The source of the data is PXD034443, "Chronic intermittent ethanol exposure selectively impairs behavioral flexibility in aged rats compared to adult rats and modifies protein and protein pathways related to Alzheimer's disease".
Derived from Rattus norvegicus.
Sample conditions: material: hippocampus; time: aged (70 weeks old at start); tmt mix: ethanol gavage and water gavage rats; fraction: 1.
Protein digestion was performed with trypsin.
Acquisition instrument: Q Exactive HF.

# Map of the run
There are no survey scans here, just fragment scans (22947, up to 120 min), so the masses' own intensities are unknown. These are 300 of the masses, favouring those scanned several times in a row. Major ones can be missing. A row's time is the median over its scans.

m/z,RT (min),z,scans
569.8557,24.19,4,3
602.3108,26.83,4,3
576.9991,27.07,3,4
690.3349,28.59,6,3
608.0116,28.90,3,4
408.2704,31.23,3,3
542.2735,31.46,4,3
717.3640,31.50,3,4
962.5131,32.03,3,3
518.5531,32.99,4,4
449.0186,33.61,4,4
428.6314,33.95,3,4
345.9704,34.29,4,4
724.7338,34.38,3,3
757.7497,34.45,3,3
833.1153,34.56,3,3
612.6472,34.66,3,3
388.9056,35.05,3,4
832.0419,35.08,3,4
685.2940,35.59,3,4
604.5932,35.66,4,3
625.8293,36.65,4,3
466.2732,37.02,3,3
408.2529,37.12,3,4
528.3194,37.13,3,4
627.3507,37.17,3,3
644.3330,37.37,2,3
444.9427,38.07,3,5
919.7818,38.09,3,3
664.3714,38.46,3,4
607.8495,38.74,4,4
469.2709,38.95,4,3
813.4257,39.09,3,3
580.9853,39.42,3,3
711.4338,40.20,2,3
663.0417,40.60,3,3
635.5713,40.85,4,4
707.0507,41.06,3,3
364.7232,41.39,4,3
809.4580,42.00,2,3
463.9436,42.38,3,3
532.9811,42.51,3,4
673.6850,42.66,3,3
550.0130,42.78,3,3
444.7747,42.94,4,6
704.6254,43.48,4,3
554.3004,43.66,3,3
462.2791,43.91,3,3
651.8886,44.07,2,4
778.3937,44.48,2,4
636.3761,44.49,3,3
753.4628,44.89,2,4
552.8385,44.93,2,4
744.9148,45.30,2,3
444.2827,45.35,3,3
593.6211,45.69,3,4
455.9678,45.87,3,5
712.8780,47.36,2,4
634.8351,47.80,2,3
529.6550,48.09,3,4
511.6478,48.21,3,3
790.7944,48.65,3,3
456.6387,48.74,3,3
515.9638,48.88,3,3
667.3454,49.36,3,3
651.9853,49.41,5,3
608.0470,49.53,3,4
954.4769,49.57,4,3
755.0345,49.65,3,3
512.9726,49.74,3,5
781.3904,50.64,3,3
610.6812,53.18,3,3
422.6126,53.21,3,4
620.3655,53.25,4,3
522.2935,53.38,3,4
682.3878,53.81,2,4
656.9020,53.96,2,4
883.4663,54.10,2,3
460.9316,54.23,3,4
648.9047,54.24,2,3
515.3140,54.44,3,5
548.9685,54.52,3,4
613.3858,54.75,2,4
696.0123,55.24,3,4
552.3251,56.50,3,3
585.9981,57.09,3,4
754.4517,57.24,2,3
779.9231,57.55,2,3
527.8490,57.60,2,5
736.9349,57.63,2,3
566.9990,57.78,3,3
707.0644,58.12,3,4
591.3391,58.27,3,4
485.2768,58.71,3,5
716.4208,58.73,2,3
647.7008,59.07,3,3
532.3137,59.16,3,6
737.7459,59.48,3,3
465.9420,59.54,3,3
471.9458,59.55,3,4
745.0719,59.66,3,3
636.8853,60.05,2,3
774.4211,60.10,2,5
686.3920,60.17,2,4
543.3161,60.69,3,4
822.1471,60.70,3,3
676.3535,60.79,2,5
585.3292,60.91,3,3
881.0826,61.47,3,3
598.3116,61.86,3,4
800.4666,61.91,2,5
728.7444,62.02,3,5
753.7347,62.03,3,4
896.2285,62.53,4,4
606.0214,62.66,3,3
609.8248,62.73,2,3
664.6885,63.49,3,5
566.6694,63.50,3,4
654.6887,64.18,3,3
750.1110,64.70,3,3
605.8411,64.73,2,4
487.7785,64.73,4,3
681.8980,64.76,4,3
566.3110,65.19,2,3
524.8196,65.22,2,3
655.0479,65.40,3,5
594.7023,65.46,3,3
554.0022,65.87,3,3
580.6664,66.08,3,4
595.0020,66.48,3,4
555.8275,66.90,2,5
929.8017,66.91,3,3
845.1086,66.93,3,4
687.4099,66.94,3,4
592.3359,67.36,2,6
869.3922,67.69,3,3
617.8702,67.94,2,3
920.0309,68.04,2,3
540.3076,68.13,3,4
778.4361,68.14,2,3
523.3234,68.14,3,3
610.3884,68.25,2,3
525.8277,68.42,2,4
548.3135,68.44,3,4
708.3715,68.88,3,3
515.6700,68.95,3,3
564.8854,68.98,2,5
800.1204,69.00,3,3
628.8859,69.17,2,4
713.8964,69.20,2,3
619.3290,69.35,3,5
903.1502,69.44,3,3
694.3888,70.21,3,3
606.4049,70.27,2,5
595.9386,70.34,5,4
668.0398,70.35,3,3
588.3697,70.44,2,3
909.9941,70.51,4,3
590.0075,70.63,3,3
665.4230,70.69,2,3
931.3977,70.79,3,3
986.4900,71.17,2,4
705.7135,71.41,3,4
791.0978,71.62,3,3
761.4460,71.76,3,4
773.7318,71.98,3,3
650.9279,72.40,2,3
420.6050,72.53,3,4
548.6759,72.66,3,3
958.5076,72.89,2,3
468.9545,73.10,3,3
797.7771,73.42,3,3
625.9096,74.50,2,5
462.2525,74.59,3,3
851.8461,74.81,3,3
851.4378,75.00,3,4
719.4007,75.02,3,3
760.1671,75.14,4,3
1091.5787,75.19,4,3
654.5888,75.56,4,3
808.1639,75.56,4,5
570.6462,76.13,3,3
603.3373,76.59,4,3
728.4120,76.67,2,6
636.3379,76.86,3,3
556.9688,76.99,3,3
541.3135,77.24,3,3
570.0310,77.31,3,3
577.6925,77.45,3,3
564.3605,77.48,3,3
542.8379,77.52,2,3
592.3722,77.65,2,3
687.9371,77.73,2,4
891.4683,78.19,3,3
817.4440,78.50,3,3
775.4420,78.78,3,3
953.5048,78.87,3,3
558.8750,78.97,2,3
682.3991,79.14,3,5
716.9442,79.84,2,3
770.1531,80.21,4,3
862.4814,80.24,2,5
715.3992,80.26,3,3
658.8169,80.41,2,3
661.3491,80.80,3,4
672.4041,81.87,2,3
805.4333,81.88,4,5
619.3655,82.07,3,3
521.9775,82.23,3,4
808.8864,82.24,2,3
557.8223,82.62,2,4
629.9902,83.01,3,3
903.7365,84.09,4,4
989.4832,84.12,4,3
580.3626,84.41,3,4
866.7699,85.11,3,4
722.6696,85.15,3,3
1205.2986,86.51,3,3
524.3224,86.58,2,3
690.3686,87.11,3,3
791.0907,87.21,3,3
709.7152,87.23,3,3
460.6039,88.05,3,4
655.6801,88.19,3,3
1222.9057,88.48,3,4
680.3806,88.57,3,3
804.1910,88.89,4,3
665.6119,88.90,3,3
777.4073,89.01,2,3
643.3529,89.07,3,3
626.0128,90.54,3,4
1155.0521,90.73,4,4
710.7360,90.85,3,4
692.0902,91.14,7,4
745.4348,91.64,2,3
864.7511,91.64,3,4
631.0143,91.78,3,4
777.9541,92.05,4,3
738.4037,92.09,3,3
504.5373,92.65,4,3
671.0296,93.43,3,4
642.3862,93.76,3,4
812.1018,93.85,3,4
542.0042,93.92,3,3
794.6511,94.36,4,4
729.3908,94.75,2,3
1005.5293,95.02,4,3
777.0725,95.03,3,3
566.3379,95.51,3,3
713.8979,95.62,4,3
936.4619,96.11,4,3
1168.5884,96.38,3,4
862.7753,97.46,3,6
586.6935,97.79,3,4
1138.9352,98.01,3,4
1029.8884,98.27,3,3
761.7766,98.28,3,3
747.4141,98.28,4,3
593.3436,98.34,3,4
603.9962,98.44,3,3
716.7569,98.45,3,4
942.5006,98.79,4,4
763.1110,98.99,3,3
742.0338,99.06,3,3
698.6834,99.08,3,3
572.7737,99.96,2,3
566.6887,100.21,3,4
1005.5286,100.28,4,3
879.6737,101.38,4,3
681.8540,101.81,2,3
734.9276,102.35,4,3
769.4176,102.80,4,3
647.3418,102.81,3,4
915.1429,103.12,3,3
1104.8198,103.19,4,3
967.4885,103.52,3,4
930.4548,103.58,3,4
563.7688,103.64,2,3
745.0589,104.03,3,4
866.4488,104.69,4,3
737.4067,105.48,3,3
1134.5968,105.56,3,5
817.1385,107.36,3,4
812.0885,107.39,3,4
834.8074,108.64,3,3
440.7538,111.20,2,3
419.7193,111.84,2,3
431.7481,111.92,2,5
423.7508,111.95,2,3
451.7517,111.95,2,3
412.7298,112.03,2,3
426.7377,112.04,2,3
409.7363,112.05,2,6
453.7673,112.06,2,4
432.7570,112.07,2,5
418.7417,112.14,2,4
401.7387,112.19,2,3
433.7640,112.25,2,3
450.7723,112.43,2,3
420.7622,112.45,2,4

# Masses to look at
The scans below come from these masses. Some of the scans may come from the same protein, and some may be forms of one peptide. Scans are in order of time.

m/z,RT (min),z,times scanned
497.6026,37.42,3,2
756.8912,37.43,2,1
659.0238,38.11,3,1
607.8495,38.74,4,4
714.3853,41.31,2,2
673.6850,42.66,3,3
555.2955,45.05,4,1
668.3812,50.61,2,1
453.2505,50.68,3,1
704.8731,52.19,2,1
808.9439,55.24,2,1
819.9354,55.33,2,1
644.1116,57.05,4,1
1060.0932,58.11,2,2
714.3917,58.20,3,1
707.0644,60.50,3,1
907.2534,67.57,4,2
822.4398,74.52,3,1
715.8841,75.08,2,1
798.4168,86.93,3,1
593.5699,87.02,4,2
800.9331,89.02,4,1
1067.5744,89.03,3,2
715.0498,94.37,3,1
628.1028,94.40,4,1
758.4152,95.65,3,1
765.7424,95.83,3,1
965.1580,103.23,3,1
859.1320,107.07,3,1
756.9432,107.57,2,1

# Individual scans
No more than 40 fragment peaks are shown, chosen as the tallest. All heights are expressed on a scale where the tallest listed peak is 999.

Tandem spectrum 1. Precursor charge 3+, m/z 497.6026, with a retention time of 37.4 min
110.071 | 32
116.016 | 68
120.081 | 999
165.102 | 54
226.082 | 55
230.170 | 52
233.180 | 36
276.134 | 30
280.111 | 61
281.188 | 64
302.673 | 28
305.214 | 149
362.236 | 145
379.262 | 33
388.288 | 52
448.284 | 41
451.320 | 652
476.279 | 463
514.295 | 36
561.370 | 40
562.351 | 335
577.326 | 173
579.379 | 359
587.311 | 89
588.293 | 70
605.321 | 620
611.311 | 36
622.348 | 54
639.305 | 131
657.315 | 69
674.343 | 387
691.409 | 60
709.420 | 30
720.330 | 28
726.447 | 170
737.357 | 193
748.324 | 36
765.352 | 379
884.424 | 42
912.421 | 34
Labelled peaks: 451.320 (y1 +K(+304.21)) | 579.379 (y2 +Q) | 726.447 (y3 +F) | 362.236 (b1 +(+304.21)-G) | 476.279 (b2 +N) | 605.321 (b3 +E) | 765.352 (b4 +C(+57.02)) | 912.421 (b5 +F) | 561.370 (y2-18) | 562.351 (y2-17) | 709.420 (y3-17) | 587.311 (b3-18) | 588.293 (b3-17) | 748.324 (b4-17) | 448.284 (a2) | 577.326 (a3) | 737.357 (a4) | 884.424 (a5) | 276.134 (FQ internal) | 120.081 (imm. F) | 305.214 (cleaved tag)
Proposed peptide: (+304.21)-GNEC(+57.02)FQK(+304.21)
Confidence in the match: confident

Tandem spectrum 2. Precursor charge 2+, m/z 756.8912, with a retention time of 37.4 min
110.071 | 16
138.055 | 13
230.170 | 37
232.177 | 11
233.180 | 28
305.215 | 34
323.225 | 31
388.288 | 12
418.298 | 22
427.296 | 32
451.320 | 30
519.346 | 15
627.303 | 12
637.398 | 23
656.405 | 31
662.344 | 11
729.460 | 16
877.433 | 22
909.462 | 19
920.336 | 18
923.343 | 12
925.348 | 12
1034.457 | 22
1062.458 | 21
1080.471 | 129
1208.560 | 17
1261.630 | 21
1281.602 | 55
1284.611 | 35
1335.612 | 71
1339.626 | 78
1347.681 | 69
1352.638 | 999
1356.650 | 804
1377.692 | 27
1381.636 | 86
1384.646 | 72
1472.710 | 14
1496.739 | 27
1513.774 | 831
Labelled peaks: none made
Proposed peptide: unknown

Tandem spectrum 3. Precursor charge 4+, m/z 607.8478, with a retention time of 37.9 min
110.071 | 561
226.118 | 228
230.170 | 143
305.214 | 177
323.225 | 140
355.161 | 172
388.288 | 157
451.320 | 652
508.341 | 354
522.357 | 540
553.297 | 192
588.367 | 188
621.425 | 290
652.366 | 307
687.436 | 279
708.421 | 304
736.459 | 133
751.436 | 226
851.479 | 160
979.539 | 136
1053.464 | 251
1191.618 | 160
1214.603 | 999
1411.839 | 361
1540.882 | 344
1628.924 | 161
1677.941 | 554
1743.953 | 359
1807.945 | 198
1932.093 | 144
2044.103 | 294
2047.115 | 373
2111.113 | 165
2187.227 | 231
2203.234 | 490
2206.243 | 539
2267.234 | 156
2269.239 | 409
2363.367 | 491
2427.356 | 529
Labelled peaks: 451.320 (y1 +K(+304.21)) | 508.341 (y2 +G) | 621.425 (y3 +L) | 736.459 (y4 +D) | 851.479 (y5 +D) | 979.539 (y6 +Q) | 1411.839 (y7 +K(+304.21)) | 1540.882 (y8 +E) | 1677.941 (y9 +H) | 553.297 (b2 +(+304.21)-TM(+15.99)) | 652.366 (b3 +V) | 751.436 (b4 +V) | 1807.945 (b10) | 588.367 (b3-64) | 687.436 (b4-64) | 1628.924 (b9-64) | 1743.953 (b10-64) | 110.071 (imm. H) | 305.214 (cleaved tag)
Proposed peptide: (+304.21)-TM(+15.99)VVHEK(+304.21)QDDLGK(+304.21)
Confidence in the match: confident

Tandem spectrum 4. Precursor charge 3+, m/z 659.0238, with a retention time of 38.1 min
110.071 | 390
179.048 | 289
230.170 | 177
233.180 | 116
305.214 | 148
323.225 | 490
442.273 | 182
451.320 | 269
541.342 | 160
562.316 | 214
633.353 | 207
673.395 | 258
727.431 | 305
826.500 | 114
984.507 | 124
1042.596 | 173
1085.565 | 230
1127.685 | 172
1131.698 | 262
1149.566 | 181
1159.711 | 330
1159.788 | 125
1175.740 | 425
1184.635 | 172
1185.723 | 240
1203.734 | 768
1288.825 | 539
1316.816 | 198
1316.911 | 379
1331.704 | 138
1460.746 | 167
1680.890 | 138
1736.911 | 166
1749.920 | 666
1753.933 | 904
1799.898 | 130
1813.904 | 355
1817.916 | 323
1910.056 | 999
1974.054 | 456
Labelled peaks: 451.320 (y1 +K(+304.21)) | 727.431 (y3 +FE) | 826.500 (y4 +V) | 673.395 (b3 +(+304.21)-RPD) | 1149.566 (b7) | 541.342 (b2-17) | 1085.565 (b7-64) | 1184.635 (b8-64) | 1331.704 (b9-64) | 1460.746 (b10-64) | 305.214 (cleaved tag)
Proposed peptide: (+304.21)-RPDM(+15.99)NSQVFEK(+304.21)
Confidence in the match: probable

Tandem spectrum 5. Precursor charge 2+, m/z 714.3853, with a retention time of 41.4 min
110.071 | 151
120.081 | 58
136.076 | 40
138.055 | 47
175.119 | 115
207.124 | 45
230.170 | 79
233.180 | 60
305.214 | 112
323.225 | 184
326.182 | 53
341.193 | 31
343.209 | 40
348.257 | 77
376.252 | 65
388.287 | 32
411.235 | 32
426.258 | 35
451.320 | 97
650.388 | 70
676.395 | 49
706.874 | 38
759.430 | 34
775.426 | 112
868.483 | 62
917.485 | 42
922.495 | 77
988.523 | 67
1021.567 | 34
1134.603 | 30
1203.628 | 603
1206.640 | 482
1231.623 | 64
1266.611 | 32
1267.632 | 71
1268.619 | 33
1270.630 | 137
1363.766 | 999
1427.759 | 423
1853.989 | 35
Labelled peaks: 175.119 (y1 +R) | 343.209 (y3 +PA) | 376.252 (b1 +(+304.21)-A) | 676.395 (b5) | 326.182 (y3-17) | 917.485 (y9-64) | 988.523 (y10-64) | 759.430 (b6-64) | 922.495 (b7-64) | 1021.567 (b8-64) | 348.257 (a1) | 1427.759 (p) | 136.076 (imm. Y) | 305.214 (cleaved tag)
Proposed peptide: (+304.21)-AASAAM(+15.99)YVPAR
Confidence in the match: probable

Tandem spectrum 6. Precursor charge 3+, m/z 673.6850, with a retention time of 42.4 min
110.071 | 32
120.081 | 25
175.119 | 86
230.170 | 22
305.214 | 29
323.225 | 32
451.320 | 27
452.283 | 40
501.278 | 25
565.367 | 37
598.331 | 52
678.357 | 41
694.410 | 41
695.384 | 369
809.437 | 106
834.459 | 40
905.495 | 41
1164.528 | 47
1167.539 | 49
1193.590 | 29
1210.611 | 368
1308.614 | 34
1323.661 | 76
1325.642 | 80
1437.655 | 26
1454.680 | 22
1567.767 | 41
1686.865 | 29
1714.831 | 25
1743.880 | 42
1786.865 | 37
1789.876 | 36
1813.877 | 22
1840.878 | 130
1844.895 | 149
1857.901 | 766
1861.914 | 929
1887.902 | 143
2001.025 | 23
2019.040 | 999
Labelled peaks: 175.119 (y1 +R) | 501.278 (y5) | 598.331 (y6 +P) | 695.384 (y7 +P) | 1210.611 (y11) | 1325.642 (y12 +N(+0.98)) | 1454.680 (y13 +E) | 1567.767 (y14 +L) | 452.283 (b1 +(+304.21)-F) | 565.367 (b2 +L) | 694.410 (b3 +E) | 809.437 (b4 +N(+0.98)) | 1686.865 (b12) | 1743.880 (b13 +G) | 678.357 (y7-17) | 834.459 (y8-17) | 905.495 (y9-17) | 1193.590 (y11-17) | 1308.614 (y12-17) | 1437.655 (y13-17) | 2019.040 (p) | 120.081 (imm. F) | 305.214 (cleaved tag)
Proposed peptide: (+304.21)-FLEN(+0.98)C(+57.02)QARPPPAGTR
Confidence in the match: confident

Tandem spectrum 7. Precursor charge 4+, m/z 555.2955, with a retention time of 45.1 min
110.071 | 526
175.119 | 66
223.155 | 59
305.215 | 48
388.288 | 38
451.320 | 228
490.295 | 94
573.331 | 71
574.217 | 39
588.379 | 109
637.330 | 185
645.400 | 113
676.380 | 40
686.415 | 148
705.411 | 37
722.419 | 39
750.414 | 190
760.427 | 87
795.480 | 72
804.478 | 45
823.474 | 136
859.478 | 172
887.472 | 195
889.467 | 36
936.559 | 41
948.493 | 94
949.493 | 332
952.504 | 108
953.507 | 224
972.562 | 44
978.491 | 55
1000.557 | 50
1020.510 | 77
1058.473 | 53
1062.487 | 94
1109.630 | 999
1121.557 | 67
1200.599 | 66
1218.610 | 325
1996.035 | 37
Labelled peaks: 451.320 (y1 +K(+304.21)) | 588.379 (y2 +H) | 645.400 (y3 +G) | 760.427 (y4 +N(+0.98)) | 889.467 (y5 +E) | 1020.510 (y6 +M) | 1121.557 (y7 +T) | 1218.610 (y8 +P) | 490.295 (b2 +(+304.21)-GQ) | 637.330 (b3 +M(+15.99)) | 750.414 (b4 +L) | 887.472 (b5 +H) | 1000.557 (b6 +I) | 1200.599 (y8-18) | 573.331 (b3-64) | 686.415 (b4-64) | 823.474 (b5-64) | 936.559 (b6-64) | 722.419 (a4) | 859.478 (a5) | 972.562 (a6) | 574.217 (PTMEN(+0.98) internal) | 110.071 (imm. H) | 305.215 (cleaved tag)
Proposed peptide: (+304.21)-GQM(+15.99)LHIPTMEN(+0.98)GHK(+304.21)
Confidence in the match: confident

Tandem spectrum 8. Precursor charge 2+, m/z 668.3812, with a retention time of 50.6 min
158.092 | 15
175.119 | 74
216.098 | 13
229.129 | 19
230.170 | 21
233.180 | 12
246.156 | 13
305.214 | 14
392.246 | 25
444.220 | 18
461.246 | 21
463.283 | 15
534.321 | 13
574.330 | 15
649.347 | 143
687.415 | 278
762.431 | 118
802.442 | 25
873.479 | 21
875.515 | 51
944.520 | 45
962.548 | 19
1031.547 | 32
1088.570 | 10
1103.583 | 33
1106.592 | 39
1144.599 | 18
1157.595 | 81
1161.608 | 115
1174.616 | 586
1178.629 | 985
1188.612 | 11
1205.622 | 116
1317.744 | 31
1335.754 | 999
Labelled peaks: 175.119 (y1 +R) | 246.156 (y2 +A) | 461.246 (y4 +SQ) | 574.330 (y5 +I) | 687.415 (y6 +L) | 802.442 (y7 +D) | 873.479 (y8 +A) | 944.520 (y9 +A) | 392.246 (b1 +(+304.21)-S) | 463.283 (b2 +A) | 534.321 (b3 +A) | 649.347 (b4 +D) | 762.431 (b5 +L) | 875.515 (b6 +I) | 962.548 (b7 +S) | 158.092 (y1-17) | 229.129 (y2-17) | 444.220 (y4-17) | 1335.754 (p) | 305.214 (cleaved tag)
Proposed peptide: (+304.21)-SAADLISQAR
Confidence in the match: confident

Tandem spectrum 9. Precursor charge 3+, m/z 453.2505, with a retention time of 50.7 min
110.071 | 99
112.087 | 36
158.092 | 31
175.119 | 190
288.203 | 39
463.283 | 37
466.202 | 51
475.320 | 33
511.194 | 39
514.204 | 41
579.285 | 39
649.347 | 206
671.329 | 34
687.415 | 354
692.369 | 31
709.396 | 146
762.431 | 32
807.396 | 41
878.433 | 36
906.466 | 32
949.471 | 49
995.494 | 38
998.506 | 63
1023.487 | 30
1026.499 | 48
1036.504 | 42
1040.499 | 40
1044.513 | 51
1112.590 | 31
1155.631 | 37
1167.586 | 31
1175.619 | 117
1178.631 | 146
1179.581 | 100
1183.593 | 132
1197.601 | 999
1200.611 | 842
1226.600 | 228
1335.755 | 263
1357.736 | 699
Labelled peaks: 175.119 (y1 +R) | 687.415 (y6) | 463.283 (b2 +(+304.21)-SA) | 671.329 (b4 +AD(+21.98)) | 1112.590 (b8) | 158.092 (y1-17) | 807.396 (y7-17) | 878.433 (y8-17) | 949.471 (y9-17) | 1357.736 (p) | 112.087 (imm. R-17)
Proposed peptide: (+304.21)-SAADLISQAR, carrying a sodium ion in place of a proton (+21.982 Da) at an undetermined site
Confidence in the match: possible

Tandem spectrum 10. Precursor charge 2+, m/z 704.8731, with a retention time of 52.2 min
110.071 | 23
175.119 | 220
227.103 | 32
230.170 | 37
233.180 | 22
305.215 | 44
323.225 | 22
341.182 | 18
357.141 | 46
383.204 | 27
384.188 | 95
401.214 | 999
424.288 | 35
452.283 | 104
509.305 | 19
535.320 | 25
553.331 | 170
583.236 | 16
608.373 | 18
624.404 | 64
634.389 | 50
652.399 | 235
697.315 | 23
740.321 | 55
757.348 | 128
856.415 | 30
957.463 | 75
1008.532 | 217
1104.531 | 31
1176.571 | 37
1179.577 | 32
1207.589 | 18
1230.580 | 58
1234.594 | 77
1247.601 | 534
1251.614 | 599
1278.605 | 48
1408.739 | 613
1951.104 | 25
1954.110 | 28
Labelled peaks: 175.119 (y1 +R) | 401.214 (y3 +PE) | 757.348 (y7) | 856.415 (y8 +V) | 957.463 (y9 +T) | 452.283 (b1 +(+304.21)-F) | 553.331 (b2 +T) | 652.399 (b3 +V) | 1008.532 (b7) | 383.204 (y3-18) | 384.188 (y3-17) | 740.321 (y7-17) | 535.320 (b2-18) | 634.389 (b3-18) | 424.288 (a1) | 624.404 (a3) | 1408.739 (p) | 227.103 (PE internal) | 341.182 (VPGS internal) | 357.141 (PGSD internal) | 583.236 (PGSDPE internal) | 305.215 (cleaved tag)
Proposed peptide: (+304.21)-FTVPGSDPER
Confidence in the match: confident

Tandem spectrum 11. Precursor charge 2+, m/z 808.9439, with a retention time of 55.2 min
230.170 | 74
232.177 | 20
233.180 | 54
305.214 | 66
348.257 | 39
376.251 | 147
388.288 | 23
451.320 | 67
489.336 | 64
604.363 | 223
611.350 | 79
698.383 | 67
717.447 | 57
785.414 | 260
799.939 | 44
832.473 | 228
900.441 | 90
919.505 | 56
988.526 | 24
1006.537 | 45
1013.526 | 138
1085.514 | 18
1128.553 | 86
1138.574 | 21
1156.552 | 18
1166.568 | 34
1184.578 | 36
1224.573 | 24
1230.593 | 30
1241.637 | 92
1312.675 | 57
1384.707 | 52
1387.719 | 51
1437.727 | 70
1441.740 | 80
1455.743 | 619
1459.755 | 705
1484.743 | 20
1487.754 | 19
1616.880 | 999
Labelled peaks: 451.320 (y1 +K(+304.21)) | 611.350 (y2 +C(+57.02)) | 698.383 (y3 +S) | 785.414 (y4 +S) | 900.441 (y5 +D) | 1013.526 (y6 +L) | 1128.553 (y7 +D) | 1241.637 (y8 +L) | 376.251 (b1 +(+304.21)-A) | 489.336 (b2 +L) | 604.363 (b3 +D) | 717.447 (b4 +L) | 832.473 (b5 +D) | 919.505 (b6 +S) | 1006.537 (b7 +S) | 1166.568 (b8 +C(+57.02)) | 988.526 (b7-18) | 348.257 (a1) | 1138.574 (a8) | 799.939 (p-18^2+) | 1616.880 (p) | 305.214 (cleaved tag)
Proposed peptide: (+304.21)-ALDLDSSC(+57.02)K(+304.21)
Confidence in the match: confident

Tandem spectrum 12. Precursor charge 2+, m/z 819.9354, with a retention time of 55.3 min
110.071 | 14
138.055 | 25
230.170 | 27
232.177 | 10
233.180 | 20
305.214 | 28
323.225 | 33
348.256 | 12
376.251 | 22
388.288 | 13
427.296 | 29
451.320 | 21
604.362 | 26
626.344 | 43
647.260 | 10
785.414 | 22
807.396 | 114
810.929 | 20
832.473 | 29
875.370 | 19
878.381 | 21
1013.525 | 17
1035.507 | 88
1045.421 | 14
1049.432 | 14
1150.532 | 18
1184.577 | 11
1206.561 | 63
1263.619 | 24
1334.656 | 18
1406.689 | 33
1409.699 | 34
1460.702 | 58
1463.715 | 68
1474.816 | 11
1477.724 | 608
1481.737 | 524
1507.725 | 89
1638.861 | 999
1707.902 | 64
Labelled peaks: 451.320 (y1 +K(+304.21)) | 785.414 (y4 +SSC(+57.02)) | 1035.507 (y6 +LD(+21.98)) | 1150.532 (y7 +D) | 1263.619 (y8 +L) | 376.251 (b1 +(+304.21)-A) | 604.362 (b3 +LD) | 348.256 (a1) | 810.929 (p-18^2+) | 1638.861 (p) | 305.214 (cleaved tag)
Proposed peptide: (+304.21)-ALDLDSSC(+57.02)K(+304.21) + a sodium ion in place of a proton (+21.982 Da) (site open)
Confidence in the match: possible

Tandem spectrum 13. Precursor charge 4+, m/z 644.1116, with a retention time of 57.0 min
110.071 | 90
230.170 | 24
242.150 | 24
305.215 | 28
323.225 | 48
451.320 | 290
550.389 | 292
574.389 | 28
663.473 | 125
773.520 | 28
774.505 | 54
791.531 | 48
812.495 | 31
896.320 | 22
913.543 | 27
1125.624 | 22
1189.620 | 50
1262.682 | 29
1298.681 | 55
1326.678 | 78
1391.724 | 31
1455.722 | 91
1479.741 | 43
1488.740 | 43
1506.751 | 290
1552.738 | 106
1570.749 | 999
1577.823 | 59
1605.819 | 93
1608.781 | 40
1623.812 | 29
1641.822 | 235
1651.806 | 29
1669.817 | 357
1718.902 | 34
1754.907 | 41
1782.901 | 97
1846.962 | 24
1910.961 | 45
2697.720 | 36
Labelled peaks: 451.320 (y1 +K(+304.21)) | 550.389 (y2 +V) | 663.473 (y3 +I) | 791.531 (y4 +Q) | 574.389 (b3 +(+304.21)-VGL) | 812.495 (b5 +TH) | 913.543 (b6 +T) | 1189.620 (b8 +M(+15.99)E) | 1326.678 (b9 +H) | 1455.722 (b10 +E) | 1570.749 (b11 +D) | 1669.817 (b12 +V) | 1782.901 (b13 +I) | 1910.961 (b14 +Q) | 773.520 (y4-18) | 774.505 (y4-17) | 1125.624 (b8-64) | 1262.682 (b9-64) | 1391.724 (b10-64) | 1506.751 (b11-64) | 1552.738 (b11-18) | 1605.819 (b12-64) | 1651.806 (b12-18) | 1718.902 (b13-64) | 1846.962 (b14-64) | 1298.681 (a9) | 1641.822 (a12) | 1754.907 (a13) | 242.150 (IQ internal) | 110.071 (imm. H) | 305.215 (cleaved tag)
Proposed peptide: (+304.21)-VGLTHTM(+15.99)EHEDVIQIVK(+304.21)
Confidence in the match: confident

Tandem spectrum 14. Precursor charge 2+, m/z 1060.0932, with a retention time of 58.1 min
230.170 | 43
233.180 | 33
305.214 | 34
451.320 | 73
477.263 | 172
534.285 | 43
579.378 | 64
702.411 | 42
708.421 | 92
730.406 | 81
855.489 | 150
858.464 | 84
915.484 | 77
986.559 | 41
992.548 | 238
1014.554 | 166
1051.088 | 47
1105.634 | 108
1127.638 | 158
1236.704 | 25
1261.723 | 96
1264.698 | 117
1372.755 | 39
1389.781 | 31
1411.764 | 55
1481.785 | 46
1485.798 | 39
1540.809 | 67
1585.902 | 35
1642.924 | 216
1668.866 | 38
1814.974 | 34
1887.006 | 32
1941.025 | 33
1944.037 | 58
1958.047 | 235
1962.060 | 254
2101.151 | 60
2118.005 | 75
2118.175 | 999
Labelled peaks: 451.320 (y1 +K(+304.21)) | 579.378 (y2 +Q) | 708.421 (y3 +E) | 855.489 (y4 +F) | 992.548 (y5 +H) | 1105.634 (y6 +I) | 1261.723 (y8 +GV) | 1389.781 (y9 +Q) | 1585.902 (y11 +PV) | 1642.924 (y12 +G) | 477.263 (b2 +(+304.21)-GD) | 534.285 (b3 +G) | 730.406 (b5 +PV) | 858.464 (b6 +Q) | 915.484 (b7 +G) | 1014.554 (b8 +V) | 1127.638 (b9 +I) | 1264.698 (b10 +H) | 1411.764 (b11 +F) | 1540.809 (b12 +E) | 1668.866 (b13 +Q) | 1372.755 (y9-17) | 702.411 (a5) | 986.559 (a8) | 1236.704 (a10) | 1051.088 (p-18^2+) | 305.214 (cleaved tag)
Proposed peptide: (+304.21)-GDGPVQGVIHFEQK(+304.21)
Confidence in the match: confident

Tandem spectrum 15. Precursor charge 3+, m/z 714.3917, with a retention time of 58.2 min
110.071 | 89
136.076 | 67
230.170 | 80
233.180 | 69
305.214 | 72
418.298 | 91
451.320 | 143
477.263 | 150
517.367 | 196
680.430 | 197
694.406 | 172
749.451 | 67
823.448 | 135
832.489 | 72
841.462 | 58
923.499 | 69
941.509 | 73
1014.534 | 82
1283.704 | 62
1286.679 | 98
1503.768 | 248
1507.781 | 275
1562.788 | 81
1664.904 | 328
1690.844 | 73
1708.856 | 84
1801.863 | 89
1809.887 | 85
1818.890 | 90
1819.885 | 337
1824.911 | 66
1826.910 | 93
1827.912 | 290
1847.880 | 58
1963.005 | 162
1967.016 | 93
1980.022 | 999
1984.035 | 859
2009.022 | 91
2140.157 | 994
Labelled peaks: 451.320 (y1 +K(+304.21)) | 1283.704 (y8) | 1664.904 (y12) | 477.263 (b2 +(+304.21)-GD) | 1562.788 (b12) | 1690.844 (b13 +Q) | 110.071 (imm. H) | 305.214 (cleaved tag)
Proposed peptide: (+304.21)-GDGPVQGVIHFEQK(+304.21) + a sodium ion in place of a proton (+21.982 Da) (site open)
Confidence in the match: possible

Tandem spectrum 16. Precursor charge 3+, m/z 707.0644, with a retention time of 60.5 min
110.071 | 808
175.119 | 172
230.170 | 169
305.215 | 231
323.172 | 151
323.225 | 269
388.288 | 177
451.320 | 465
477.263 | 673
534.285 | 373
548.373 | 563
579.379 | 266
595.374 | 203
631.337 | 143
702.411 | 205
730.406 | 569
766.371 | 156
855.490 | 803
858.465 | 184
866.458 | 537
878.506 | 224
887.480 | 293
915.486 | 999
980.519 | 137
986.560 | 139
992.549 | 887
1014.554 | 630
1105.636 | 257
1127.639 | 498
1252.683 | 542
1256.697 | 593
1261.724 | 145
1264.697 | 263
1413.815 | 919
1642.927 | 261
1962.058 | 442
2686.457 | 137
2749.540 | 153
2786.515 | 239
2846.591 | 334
Same neutral mass as scan 14, at another charge, but 2 min later. Shared peaks include scan 14's b10, y1, y2, y4, y5, y6, y8 and y12.
Labelled peaks: 451.320 (y1 +K(+304.21)) | 579.379 (y2 +Q) | 855.490 (y4 +FE) | 992.549 (y5 +H) | 1105.636 (y6 +I) | 1261.724 (y8 +GV) | 1642.927 (y12) | 477.263 (b2 +(+304.21)-GD) | 534.285 (b3 +G) | 631.337 (b4 +P) | 730.406 (b5 +V) | 858.465 (b6 +Q) | 915.486 (b7 +G) | 1014.554 (b8 +V) | 1127.639 (b9 +I) | 1264.697 (b10 +H) | 702.411 (a5) | 986.560 (a8) | 110.071 (imm. H) | 305.215 (cleaved tag)
Proposed peptide: (+304.21)-GDGPVQGVIHFEQK(+304.21)
Confidence in the match: confident

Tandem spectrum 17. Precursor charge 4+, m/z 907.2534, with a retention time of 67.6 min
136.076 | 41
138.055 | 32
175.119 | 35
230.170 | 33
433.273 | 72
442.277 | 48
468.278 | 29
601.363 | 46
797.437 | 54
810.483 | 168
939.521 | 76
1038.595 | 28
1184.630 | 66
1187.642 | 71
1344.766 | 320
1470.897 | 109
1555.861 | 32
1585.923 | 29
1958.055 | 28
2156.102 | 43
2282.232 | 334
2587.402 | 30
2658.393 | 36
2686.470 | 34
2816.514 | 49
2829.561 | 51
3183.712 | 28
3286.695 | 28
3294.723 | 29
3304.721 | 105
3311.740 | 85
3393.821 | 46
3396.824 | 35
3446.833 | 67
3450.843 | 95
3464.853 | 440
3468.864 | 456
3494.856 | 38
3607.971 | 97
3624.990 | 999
Labelled peaks: 175.119 (y1 +R) | 442.277 (y4 +PGI) | 810.483 (y8) | 939.521 (y9 +E) | 1038.595 (y10 +V) | 1470.897 (y11 +K(+304.21)) | 1585.923 (y12 +D) | 1958.055 (y15 +NEE) | 2282.232 (y18 +PNL) | 2829.561 (y20 +K(+304.21)D) | 468.278 (b1 +(+304.21)-Y) | 797.437 (b4 +LTD) | 1344.766 (b6 +K(+304.21)D) | 1555.861 (b8 +PN) | 2156.102 (b13) | 2816.514 (b16 +K(+304.21)VE) | 136.076 (imm. Y)
Proposed peptide: (+304.21)-YLTDK(+304.21)DPNLNEEDK(+304.21)VEPSLAPGIR
Confidence in the match: confident

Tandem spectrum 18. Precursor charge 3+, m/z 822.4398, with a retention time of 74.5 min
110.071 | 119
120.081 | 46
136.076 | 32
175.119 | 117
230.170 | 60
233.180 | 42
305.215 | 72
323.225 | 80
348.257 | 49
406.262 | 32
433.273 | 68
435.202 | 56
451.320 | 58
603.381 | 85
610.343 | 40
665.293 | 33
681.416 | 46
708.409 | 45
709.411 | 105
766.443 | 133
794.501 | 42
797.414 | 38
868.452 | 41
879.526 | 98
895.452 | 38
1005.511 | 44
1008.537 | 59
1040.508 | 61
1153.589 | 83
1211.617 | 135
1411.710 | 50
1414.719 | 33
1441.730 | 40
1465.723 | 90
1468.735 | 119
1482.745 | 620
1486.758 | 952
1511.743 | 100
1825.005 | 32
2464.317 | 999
Labelled peaks: 451.320 (y1 +K(+304.21)) | 797.414 (y4 +C(+57.02)EG) | 868.452 (y5 +A) | 1005.511 (y6 +H) | 406.262 (b1 +(+304.21)-T) | 895.452 (b5) | 1008.537 (b6 +L) | 110.071 (imm. H) | 305.215 (cleaved tag)
Proposed peptide: (+304.21)-TSIEC(+57.02)LPELIHAC(+57.02)EGK(+304.21)
Confidence in the match: probable

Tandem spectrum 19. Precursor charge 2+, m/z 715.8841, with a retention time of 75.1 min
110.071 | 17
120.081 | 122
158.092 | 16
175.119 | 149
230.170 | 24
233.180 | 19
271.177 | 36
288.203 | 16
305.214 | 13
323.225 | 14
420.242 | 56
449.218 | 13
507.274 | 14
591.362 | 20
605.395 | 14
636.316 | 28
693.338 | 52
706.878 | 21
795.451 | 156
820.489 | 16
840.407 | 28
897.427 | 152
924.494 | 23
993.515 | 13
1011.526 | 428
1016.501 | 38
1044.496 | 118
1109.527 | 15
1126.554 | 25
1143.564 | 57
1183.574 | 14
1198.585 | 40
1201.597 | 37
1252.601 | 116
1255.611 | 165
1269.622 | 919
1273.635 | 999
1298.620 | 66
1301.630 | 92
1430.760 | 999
Labelled peaks: 175.119 (y1 +R) | 288.203 (y2 +L) | 591.362 (y5 +GFV) | 795.451 (y7 +GF) | 924.494 (y8 +E) | 1011.526 (y9 +S) | 420.242 (b1 +(+304.21)-D) | 507.274 (b2 +S) | 636.316 (b3 +E) | 693.338 (b4 +G) | 840.407 (b5 +F) | 897.427 (b6 +G) | 1044.496 (b7 +F) | 1143.564 (b8 +V) | 158.092 (y1-17) | 271.177 (y2-17) | 993.515 (y9-18) | 1016.501 (a7) | 706.878 (p-18^2+) | 1430.760 (p) | 120.081 (imm. F) | 305.214 (cleaved tag)
Proposed peptide: (+304.21)-DSEGFGFVLR
Confidence in the match: confident

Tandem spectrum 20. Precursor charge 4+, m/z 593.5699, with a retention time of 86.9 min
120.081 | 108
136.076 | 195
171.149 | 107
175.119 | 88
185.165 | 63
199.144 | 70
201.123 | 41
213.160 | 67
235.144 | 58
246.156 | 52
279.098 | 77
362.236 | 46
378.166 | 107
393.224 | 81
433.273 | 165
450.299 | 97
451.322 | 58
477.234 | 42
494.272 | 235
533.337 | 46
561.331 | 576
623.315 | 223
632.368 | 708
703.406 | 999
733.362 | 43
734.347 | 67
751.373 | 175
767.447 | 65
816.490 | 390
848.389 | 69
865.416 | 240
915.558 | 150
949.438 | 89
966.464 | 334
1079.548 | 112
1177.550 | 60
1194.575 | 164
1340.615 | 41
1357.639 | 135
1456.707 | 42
Labelled peaks: 175.119 (y1 +R) | 246.156 (y2 +A) | 393.224 (y3 +F) | 494.272 (y4 +T) | 623.315 (y5 +E) | 751.373 (y6 +Q) | 865.416 (y7 +N) | 966.464 (y8 +T) | 1079.548 (y9 +I) | 1194.575 (y10 +D) | 1357.639 (y11 +Y) | 1456.707 (y12 +V) | 362.236 (b1 +(+304.21)-G) | 433.273 (b2 +A) | 561.331 (b3 +Q) | 632.368 (b4 +A) | 703.406 (b5 +A) | 816.490 (b6 +I) | 915.558 (b7 +V) | 733.362 (y6-18) | 734.347 (y6-17) | 848.389 (y7-17) | 949.438 (y8-17) | 1177.550 (y10-17) | 1340.615 (y11-17) | 533.337 (a3) | 171.149 (VV-28 internal) | 185.165 (IV-28 internal) | 199.144 (VV internal) | 213.160 (IV internal) | 279.098 (YD internal) | 378.166 (VYD internal) | 477.234 (VVYD internal) | 120.081 (imm. F) | 136.076 (imm. Y)
Proposed peptide: (+304.21)-GAQAAIVVYDITNQETFAR
Confidence in the match: confident

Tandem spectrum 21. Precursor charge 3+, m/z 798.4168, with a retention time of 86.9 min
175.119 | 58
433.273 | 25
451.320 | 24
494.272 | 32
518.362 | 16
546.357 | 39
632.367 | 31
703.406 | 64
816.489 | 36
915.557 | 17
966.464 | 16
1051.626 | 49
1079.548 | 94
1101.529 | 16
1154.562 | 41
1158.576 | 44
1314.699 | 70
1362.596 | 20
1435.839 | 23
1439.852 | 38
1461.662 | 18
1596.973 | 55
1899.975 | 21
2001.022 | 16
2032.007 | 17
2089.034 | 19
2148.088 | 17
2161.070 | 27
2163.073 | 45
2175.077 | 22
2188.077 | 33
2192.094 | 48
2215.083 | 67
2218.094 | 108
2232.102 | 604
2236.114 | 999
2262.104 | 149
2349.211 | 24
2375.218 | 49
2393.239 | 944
Labelled peaks: 175.119 (y1 +R) | 494.272 (y4 +TFA) | 966.464 (y8) | 1079.548 (y9 +I) | 2032.007 (y18) | 433.273 (b2 +(+304.21)-GA) | 632.367 (b4 +QA) | 703.406 (b5 +A) | 816.489 (b6 +I) | 915.557 (b7 +V) | 1314.699 (b10 +VYD(+21.98)) | 1899.975 (b15) | 2001.022 (b16 +T) | 2148.088 (b17 +F) | 1362.596 (y11-17) | 1461.662 (y12-17) | 2393.239 (p)
Proposed peptide: (+304.21)-GAQAAIVVYDITNQETFAR, carrying a sodium ion in place of a proton (+21.982 Da) at an undetermined site
Confidence in the match: possible

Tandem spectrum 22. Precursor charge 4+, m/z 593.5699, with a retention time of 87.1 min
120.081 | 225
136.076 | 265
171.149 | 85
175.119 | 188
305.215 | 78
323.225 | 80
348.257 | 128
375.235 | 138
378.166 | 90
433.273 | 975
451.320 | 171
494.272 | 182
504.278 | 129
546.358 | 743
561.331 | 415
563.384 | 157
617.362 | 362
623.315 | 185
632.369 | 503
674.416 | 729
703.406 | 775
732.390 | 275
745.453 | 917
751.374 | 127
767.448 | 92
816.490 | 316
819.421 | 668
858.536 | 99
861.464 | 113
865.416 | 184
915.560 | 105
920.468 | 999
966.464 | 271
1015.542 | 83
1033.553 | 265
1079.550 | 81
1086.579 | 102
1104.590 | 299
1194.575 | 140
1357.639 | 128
The same precursor as scan 20 and at about the same time. Recurring here: scan 20's y4, y5, y6, y7, y8, y9, y10 and y11.
Labelled peaks: 175.119 (y1 +R) | 494.272 (y4 +TFA) | 623.315 (y5 +E) | 751.374 (y6 +Q) | 865.416 (y7 +N) | 966.464 (y8 +T) | 1079.550 (y9 +I) | 1194.575 (y10 +D) | 1357.639 (y11 +Y) | 433.273 (b2 +(+304.21)-GA) | 561.331 (b3 +Q) | 632.369 (b4 +A) | 703.406 (b5 +A) | 816.490 (b6 +I) | 915.560 (b7 +V) | 378.166 (VYD internal) | 120.081 (imm. F) | 136.076 (imm. Y) | 305.215 (cleaved tag)
Proposed peptide: (+304.21)-GAQAAIVVYDITNQETFAR
Confidence in the match: confident

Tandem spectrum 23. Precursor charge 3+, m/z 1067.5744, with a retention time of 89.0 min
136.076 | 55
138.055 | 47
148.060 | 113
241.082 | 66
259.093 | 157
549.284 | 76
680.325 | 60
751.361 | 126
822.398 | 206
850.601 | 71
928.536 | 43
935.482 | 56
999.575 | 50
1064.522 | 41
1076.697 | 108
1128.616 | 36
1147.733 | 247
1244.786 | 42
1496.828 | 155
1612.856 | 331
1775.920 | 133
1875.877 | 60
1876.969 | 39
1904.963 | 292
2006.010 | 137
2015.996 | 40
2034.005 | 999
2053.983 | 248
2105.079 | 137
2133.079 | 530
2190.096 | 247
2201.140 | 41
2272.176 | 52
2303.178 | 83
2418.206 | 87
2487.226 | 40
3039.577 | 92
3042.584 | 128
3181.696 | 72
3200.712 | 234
Labelled peaks: 928.536 (y8) | 999.575 (y9 +A) | 1128.616 (y10 +E) | 822.398 (y14^2+) | 2053.983 (y18) | 850.601 (b2 +(+304.21)-K(+304.21)L) | 1076.697 (b4 +PE) | 1147.733 (b5 +A) | 1244.786 (b6 +P) | 3200.712 (p)
Proposed peptide: (+304.21)-K(+304.21)LPEAPPSEEEEQEAWVNALLGR
Confidence in the match: probable

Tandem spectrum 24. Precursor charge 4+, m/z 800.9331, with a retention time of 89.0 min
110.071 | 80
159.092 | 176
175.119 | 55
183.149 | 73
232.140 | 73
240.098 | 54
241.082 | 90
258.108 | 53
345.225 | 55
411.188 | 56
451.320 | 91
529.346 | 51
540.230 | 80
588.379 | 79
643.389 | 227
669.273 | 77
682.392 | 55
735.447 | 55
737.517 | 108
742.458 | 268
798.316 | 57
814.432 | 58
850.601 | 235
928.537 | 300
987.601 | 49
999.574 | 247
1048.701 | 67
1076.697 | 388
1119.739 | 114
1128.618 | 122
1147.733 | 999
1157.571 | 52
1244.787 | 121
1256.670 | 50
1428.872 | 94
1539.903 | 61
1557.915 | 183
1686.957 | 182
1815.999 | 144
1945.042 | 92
Same neutral mass as scan 23, at another charge and at about the same time. Recurring here: that scan's b2, b4, b5, b6, y8, y9 and y10.
Labelled peaks: 175.119 (y1 +R) | 232.140 (y2 +G) | 345.225 (y3 +L) | 529.346 (y5 +AL) | 643.389 (y6 +N) | 742.458 (y7 +V) | 928.537 (y8 +W) | 999.574 (y9 +A) | 1128.618 (y10 +E) | 1256.670 (y11 +Q) | 737.517 (b1 +(+304.21)-K(+304.21)) | 850.601 (b2 +L) | 1076.697 (b4 +PE) | 1147.733 (b5 +A) | 1244.787 (b6 +P) | 1428.872 (b8 +PS) | 1557.915 (b9 +E) | 1686.957 (b10 +E) | 1815.999 (b11 +E) | 1945.042 (b12 +E) | 1539.903 (b9-18) | 1048.701 (a4) | 1119.739 (a5) | 240.098 (EQ-18 internal) | 258.108 (EQ internal) | 411.188 (PPSE internal) | 540.230 (PPSEE internal) | 669.273 (PPSEEE internal) | 159.092 (imm. W)
Proposed peptide: (+304.21)-K(+304.21)LPEAPPSEEEEQEAWVNALLGR
Confidence in the match: confident

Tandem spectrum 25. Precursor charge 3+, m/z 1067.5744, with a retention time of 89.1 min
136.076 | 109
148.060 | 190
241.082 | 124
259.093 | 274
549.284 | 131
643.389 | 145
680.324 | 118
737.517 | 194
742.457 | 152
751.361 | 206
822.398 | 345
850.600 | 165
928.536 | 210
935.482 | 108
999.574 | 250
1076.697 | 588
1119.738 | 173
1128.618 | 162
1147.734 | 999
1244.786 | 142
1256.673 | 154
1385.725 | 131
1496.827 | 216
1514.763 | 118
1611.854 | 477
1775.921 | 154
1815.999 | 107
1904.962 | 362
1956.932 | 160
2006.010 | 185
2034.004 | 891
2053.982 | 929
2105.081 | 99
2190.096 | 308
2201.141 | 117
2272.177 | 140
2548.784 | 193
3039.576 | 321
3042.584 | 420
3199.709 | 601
The same precursor as scan 23 and at about the same time. Shared peaks include that scan's b4, b5, b6, y8, y9, y10, y14^2+ and y18.
Labelled peaks: 643.389 (y6) | 742.457 (y7 +V) | 928.536 (y8 +W) | 999.574 (y9 +A) | 1128.618 (y10 +E) | 1256.673 (y11 +Q) | 1385.725 (y12 +E) | 1514.763 (y13 +E) | 822.398 (y14^2+ +E) | 1956.932 (y17 +PSE) | 2053.982 (y18 +P) | 737.517 (b1 +(+304.21)-K(+304.21)) | 850.600 (b2 +L) | 1076.697 (b4 +PE) | 1147.734 (b5 +A) | 1244.786 (b6 +P) | 1815.999 (b11) | 1119.738 (a5) | 241.082 (EE-18 internal) | 259.093 (EE internal)
Proposed peptide: (+304.21)-K(+304.21)LPEAPPSEEEEQEAWVNALLGR
Confidence in the match: confident

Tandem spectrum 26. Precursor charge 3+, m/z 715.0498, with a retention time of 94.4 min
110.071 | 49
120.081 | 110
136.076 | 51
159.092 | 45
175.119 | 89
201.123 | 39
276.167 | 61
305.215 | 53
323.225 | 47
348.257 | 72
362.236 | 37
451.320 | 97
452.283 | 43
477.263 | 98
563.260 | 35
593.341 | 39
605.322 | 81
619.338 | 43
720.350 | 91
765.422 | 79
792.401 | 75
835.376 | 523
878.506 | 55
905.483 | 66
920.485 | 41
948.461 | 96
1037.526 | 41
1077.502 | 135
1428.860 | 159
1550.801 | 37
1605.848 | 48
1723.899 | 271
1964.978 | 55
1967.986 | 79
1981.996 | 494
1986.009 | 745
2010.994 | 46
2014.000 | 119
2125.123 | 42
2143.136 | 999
Labelled peaks: 175.119 (y1 +R) | 276.167 (y2 +T) | 593.341 (y5 +FLG) | 1723.899 (y16) | 619.338 (b3 +(+304.21)-DAQ) | 1550.801 (b12) | 2143.136 (p) | 120.081 (imm. F) | 305.215 (cleaved tag)
Proposed peptide: (+304.21)-DAQLAGSPELLEFLGTR + a sodium ion in place of a proton (+21.982 Da) (site open)
Confidence in the match: unlikely
Could also be: (+304.21)-GHSRPGRATQGTPVC(+57.02)TR isolated at M+1 [unlikely]
The fragments do not clearly separate these candidates.

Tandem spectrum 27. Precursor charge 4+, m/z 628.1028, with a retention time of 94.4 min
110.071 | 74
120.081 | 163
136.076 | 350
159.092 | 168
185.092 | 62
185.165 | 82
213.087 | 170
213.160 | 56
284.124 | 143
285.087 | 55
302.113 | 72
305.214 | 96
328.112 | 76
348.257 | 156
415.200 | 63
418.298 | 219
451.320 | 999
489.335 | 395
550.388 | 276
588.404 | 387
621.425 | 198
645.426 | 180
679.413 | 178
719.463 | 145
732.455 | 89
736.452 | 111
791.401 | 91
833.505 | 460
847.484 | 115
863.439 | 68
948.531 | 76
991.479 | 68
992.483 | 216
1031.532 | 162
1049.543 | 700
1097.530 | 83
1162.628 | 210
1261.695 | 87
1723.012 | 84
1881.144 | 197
Labelled peaks: 451.320 (y1 +K(+304.21)) | 550.388 (y2 +V) | 621.425 (y3 +A) | 736.452 (y4 +D) | 833.505 (y5 +P) | 948.531 (y6 +D) | 418.298 (b1 +(+304.21)-I) | 489.335 (b2 +A) | 588.404 (b3 +V) | 645.426 (b4 +G) | 732.455 (b5 +S) | 847.484 (b6 +D) | 1049.543 (b8 +SD) | 1162.628 (b9 +L) | 1261.695 (b10 +V) | 1031.532 (b8-18) | 185.092 (DP-28 internal) | 185.165 (LV-28 internal) | 213.087 (DP internal) | 213.160 (LV internal) | 284.124 (PDA internal) | 302.113 (WD internal) | 328.112 (DPD internal) | 415.200 (IWD internal) | 159.092 (imm. W) | 305.214 (cleaved tag)
Proposed peptide: (+304.21)-IAVGSDSDLVIWDPDAVK(+304.21) isolated at M+1
Confidence in the match: confident

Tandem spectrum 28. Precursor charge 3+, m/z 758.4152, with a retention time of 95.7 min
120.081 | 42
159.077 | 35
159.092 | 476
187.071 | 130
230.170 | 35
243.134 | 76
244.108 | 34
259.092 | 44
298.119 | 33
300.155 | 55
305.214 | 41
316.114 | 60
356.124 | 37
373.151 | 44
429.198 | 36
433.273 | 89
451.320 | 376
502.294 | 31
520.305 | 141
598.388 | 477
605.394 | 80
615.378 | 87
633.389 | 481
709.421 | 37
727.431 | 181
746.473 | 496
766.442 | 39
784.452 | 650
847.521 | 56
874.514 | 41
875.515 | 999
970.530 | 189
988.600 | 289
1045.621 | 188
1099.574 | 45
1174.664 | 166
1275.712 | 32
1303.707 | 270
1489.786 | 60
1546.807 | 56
Labelled peaks: 451.320 (y1 +K(+304.21)) | 598.388 (y2 +F) | 727.431 (y3 +E) | 784.452 (y4 +G) | 970.530 (y5 +W) | 1099.574 (y6 +E) | 433.273 (b1 +(+304.21)-Q) | 520.305 (b2 +S) | 633.389 (b3 +I) | 746.473 (b4 +L) | 875.515 (b5 +E) | 988.600 (b6 +L) | 1045.621 (b7 +G) | 1174.664 (b8 +E) | 1303.707 (b9 +E) | 1489.786 (b10 +W) | 1546.807 (b11 +G) | 709.421 (y3-18) | 766.442 (y4-18) | 502.294 (b2-18) | 615.378 (b3-18) | 605.394 (a3) | 847.521 (a5) | 1275.712 (a9) | 159.077 (GE-28 internal) | 187.071 (GE internal) | 243.134 (LE internal) | 244.108 (WG internal) | 259.092 (EE internal) | 300.155 (ELG internal) | 316.114 (GEE internal) | 373.151 (EWG internal) | 429.198 (ELGE internal) | 120.081 (imm. F) | 159.092 (imm. W) | 305.214 (cleaved tag)
Proposed peptide: (+304.21)-QSILELGEEWGEFK(+304.21)
Confidence in the match: confident

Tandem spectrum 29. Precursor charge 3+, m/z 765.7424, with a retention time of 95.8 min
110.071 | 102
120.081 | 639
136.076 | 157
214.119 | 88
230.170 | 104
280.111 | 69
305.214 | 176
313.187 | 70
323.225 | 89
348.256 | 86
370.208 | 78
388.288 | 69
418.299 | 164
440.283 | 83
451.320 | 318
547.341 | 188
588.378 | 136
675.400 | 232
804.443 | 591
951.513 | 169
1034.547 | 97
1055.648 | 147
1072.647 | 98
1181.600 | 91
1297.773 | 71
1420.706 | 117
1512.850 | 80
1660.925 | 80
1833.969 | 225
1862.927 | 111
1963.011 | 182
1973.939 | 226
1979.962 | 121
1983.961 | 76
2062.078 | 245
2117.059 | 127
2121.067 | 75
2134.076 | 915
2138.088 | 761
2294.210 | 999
Labelled peaks: none made
Proposed peptide: unidentified

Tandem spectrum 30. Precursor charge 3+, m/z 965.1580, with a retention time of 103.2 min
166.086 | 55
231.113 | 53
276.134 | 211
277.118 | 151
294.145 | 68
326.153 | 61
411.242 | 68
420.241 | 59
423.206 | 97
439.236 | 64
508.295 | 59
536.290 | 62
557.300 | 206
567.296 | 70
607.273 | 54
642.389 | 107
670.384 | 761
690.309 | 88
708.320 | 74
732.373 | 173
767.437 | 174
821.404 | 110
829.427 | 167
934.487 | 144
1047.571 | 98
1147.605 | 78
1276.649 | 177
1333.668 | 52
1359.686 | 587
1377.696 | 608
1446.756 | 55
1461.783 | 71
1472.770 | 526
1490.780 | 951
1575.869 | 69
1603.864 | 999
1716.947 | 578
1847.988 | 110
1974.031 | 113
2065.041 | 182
Labelled peaks: 166.086 (y1 +F) | 294.145 (y2 +Q) | 732.373 (y6) | 829.427 (y7 +P) | 420.241 (b1 +(+304.21)-D) | 557.300 (b2 +H) | 670.384 (b3 +L) | 767.437 (b4 +P) | 1147.605 (b8) | 1276.649 (b9 +E) | 1377.696 (b10 +T) | 1490.780 (b11 +L) | 1603.864 (b12 +I) | 1716.947 (b13 +L) | 1847.988 (b14 +M) | 2065.041 (b16 +C(+57.02)G) | 276.134 (y2-18) | 277.118 (y2-17) | 1359.686 (b10-18) | 1472.770 (b11-18) | 642.389 (a3) | 1575.869 (a12) | 326.153 (PPM internal) | 423.206 (PPPM internal) | 439.236 (PPMI internal) | 536.290 (PPPMI internal) | 567.296 (PPMIQ internal) | 607.273 (PPPGEE internal)
Proposed peptide: (+304.21)-DHLPPPGEETLILMC(+57.02)GPPPMIQF
Confidence in the match: confident

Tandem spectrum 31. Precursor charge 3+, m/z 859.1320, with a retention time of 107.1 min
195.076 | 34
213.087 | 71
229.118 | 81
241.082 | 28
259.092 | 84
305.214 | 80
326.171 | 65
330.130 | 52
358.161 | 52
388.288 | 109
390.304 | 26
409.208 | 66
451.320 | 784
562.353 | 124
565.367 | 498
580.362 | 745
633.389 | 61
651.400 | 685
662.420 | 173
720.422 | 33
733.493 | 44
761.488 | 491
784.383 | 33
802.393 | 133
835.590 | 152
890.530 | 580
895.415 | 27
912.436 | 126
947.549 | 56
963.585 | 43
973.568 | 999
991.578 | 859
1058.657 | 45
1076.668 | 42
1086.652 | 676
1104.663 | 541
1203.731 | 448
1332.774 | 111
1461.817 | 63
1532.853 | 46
Labelled peaks: 451.320 (y1 +K(+304.21)) | 580.362 (y2 +E) | 651.400 (y3 +A) | 802.393 (y4 +C(+47.98)) | 565.367 (b2 +(+304.21)-IF) | 662.420 (b3 +P) | 761.488 (b4 +V) | 890.530 (b5 +E) | 991.578 (b6 +T) | 1104.663 (b7 +L) | 1203.731 (b8 +V) | 1332.774 (b9 +E) | 1461.817 (b10 +E) | 1532.853 (b11 +A) | 562.353 (y2-18) | 633.389 (y3-18) | 784.383 (y4-18) | 912.436 (y5-18) | 973.568 (b6-18) | 1086.652 (b7-18) | 390.304 (a1) | 733.493 (a4) | 963.585 (a6) | 1076.668 (a7) | 229.118 (VE internal) | 241.082 (EE-18 internal) | 259.092 (EE internal) | 326.171 (PVE internal) | 330.130 (EEA internal) | 358.161 (VEE internal) | 305.214 (cleaved tag)
Proposed peptide: (+304.21)-IFPVETLVEEAIQC(+47.98)AEK(+304.21)
Confidence in the match: probable

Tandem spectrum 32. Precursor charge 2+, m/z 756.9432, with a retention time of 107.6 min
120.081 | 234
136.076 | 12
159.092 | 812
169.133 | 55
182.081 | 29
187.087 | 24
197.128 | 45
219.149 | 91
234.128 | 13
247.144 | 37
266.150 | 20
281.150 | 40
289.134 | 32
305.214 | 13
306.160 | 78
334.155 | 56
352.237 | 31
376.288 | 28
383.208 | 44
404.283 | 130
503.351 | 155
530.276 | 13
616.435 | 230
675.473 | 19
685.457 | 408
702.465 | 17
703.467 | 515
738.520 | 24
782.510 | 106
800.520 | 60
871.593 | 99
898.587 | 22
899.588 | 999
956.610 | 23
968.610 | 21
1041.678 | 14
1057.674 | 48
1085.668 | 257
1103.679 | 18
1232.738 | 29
Labelled peaks: 182.081 (y1 +Y) | 281.150 (y2 +V) | 404.283 (b1 +(+304.21)-V) | 503.351 (b2 +V) | 616.435 (b3 +L) | 703.467 (b4 +S) | 800.520 (b5 +P) | 899.588 (b6 +V) | 1085.668 (b7 +W) | 1232.738 (b8 +F) | 685.457 (b4-18) | 782.510 (b5-18) | 376.288 (a1) | 675.473 (a4) | 871.593 (a6) | 1057.674 (a7) | 169.133 (PV-28 internal) | 197.128 (PV internal) | 219.149 (FV-28 internal) | 247.144 (FV internal) | 306.160 (WF-28 internal) | 334.155 (WF internal) | 383.208 (PVW internal) | 530.276 (PVWF internal) | 120.081 (imm. F) | 136.076 (imm. Y) | 159.092 (imm. W) | 305.214 (cleaved tag)
Proposed peptide: (+304.21)-VVLSPVWFVY
Confidence in the match: confident

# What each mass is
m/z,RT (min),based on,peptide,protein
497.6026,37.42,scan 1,(+304.21)-GNEC(+57.02)FQK(+304.21),Stip1
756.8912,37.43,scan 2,unassigned,-
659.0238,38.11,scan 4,(+304.21)-RPDM(+15.99)NSQVFEK(+304.21),Mia3
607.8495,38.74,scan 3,(+304.21)-TM(+15.99)VVHEK(+304.21)QDDLGK(+304.21),Sod1
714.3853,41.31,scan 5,(+304.21)-AASAAM(+15.99)YVPAR,Shank1
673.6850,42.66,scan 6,(+304.21)-FLEN(+0.98)C(+57.02)QARPPPAGTR,Shank1
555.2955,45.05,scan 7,(+304.21)-GQM(+15.99)LHIPTMEN(+0.98)GHK(+304.21),Bcat1
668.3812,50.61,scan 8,(+304.21)-SAADLISQAR,Dpysl3
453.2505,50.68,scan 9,"(+304.21)-SAADLISQAR, carrying a sodium ion in place of a proton (+21.982 Da) at an undetermined site (only a guess)","Dpysl3, if the peptide is right"
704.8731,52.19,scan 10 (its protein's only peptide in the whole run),(+304.21)-FTVPGSDPER,C9h2orf69 (rests on one peptide)
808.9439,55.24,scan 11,(+304.21)-ALDLDSSC(+57.02)K(+304.21),Stip1
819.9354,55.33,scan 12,(+304.21)-ALDLDSSC(+57.02)K(+304.21) + a sodium ion in place of a proton (+21.982 Da) (site open) (only a guess),"Stip1, if the peptide is right"
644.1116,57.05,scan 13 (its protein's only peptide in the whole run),(+304.21)-VGLTHTM(+15.99)EHEDVIQIVK(+304.21),Drg2 (rests on one peptide)
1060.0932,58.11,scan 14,(+304.21)-GDGPVQGVIHFEQK(+304.21),Sod1
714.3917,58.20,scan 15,"(+304.21)-GDGPVQGVIHFEQK(+304.21) plus a sodium ion in place of a proton (+21.982 Da), site not determined (only a guess)","Sod1, if the peptide is right"
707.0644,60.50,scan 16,(+304.21)-GDGPVQGVIHFEQK(+304.21),Sod1
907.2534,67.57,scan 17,(+304.21)-YLTDK(+304.21)DPNLNEEDK(+304.21)VEPSLAPGIR,Mia3
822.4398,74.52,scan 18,(+304.21)-TSIEC(+57.02)LPELIHAC(+57.02)EGK(+304.21),Ascc3
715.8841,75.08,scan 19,(+304.21)-DSEGFGFVLR,Shank1
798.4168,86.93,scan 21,(+304.21)-GAQAAIVVYDITNQETFAR + a sodium ion in place of a proton (+21.982 Da) (site open) (only a guess),"Rab5b, if the peptide is right"
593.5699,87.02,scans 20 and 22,(+304.21)-GAQAAIVVYDITNQETFAR,Rab5b
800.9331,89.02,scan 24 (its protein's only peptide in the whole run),(+304.21)-K(+304.21)LPEAPPSEEEEQEAWVNALLGR,Tex2 (rests on one peptide)
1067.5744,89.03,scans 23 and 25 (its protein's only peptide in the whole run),(+304.21)-K(+304.21)LPEAPPSEEEEQEAWVNALLGR,Tex2 (rests on one peptide)
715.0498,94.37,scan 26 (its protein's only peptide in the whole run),(+304.21)-DAQLAGSPELLEFLGTR with a sodium ion in place of a proton (+21.982 Da); the site is not settled (only a guess),"HCLS1-binding protein 3 (A6HAL7), if the peptide is right (rests on one peptide)"
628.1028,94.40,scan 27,(+304.21)-IAVGSDSDLVIWDPDAVK(+304.21) isolated at M+1,Dpysl3
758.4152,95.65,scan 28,(+304.21)-QSILELGEEWGEFK(+304.21),Bcat1
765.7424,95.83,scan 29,unassigned,-
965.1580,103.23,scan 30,(+304.21)-DHLPPPGEETLILMC(+57.02)GPPPMIQF,Cyb5r3
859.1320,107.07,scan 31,(+304.21)-IFPVETLVEEAIQC(+47.98)AEK(+304.21),Echs1
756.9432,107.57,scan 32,(+304.21)-VVLSPVWFVY,Cyb5r3

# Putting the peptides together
- Scans 1 and 11: 2 peptides of Stress-induced-phosphoprotein 1 (Stip1, O35814). These scans cover residues 367-373 and 454-462 of its 543 residues. Scan 12 may belong here too.
- Scans 3, 14 and 16: 2 peptides of Superoxide dismutase [Cu-Zn] (Sod1, P07632). These scans cover residues 11-24 and 117-129 of its 154 residues. Scan 15 may belong here too.
- Scans 4 and 17: 2 peptides of MIA SH3 domain ER export factor 3 (Mia3, A0ABK0LMS4). These scans cover residues 346-369 and 740-750 of its 1968 residues.
- Scans 5, 6 and 19: 3 peptides of SH3 and multiple ankyrin repeat domains protein 1 (Shank1, Q9WV48). These scans cover residues 670-679, 1099-1109 and 1500-1514 of its 2167 residues.
- Scans 7 and 28: 2 peptides of Branched-chain-amino-acid aminotransferase, cytosolic (Bcat1, P54690). These scans cover residues 317-330 and 372-385 of its 411 residues.
- Scans 8 and 27: 2 peptides of Dihydropyrimidinase-related protein 3 (Dpysl3, Q62952). These scans cover residues 259-268 and 401-418 of its 570 residues. Scan 9 may belong here too.
- Scans 30 and 32: 2 peptides of NADH-cytochrome b5 reductase 3 (Cyb5r3, P20070). These scans cover residues 11-20 and 260-282 of its 301 residues.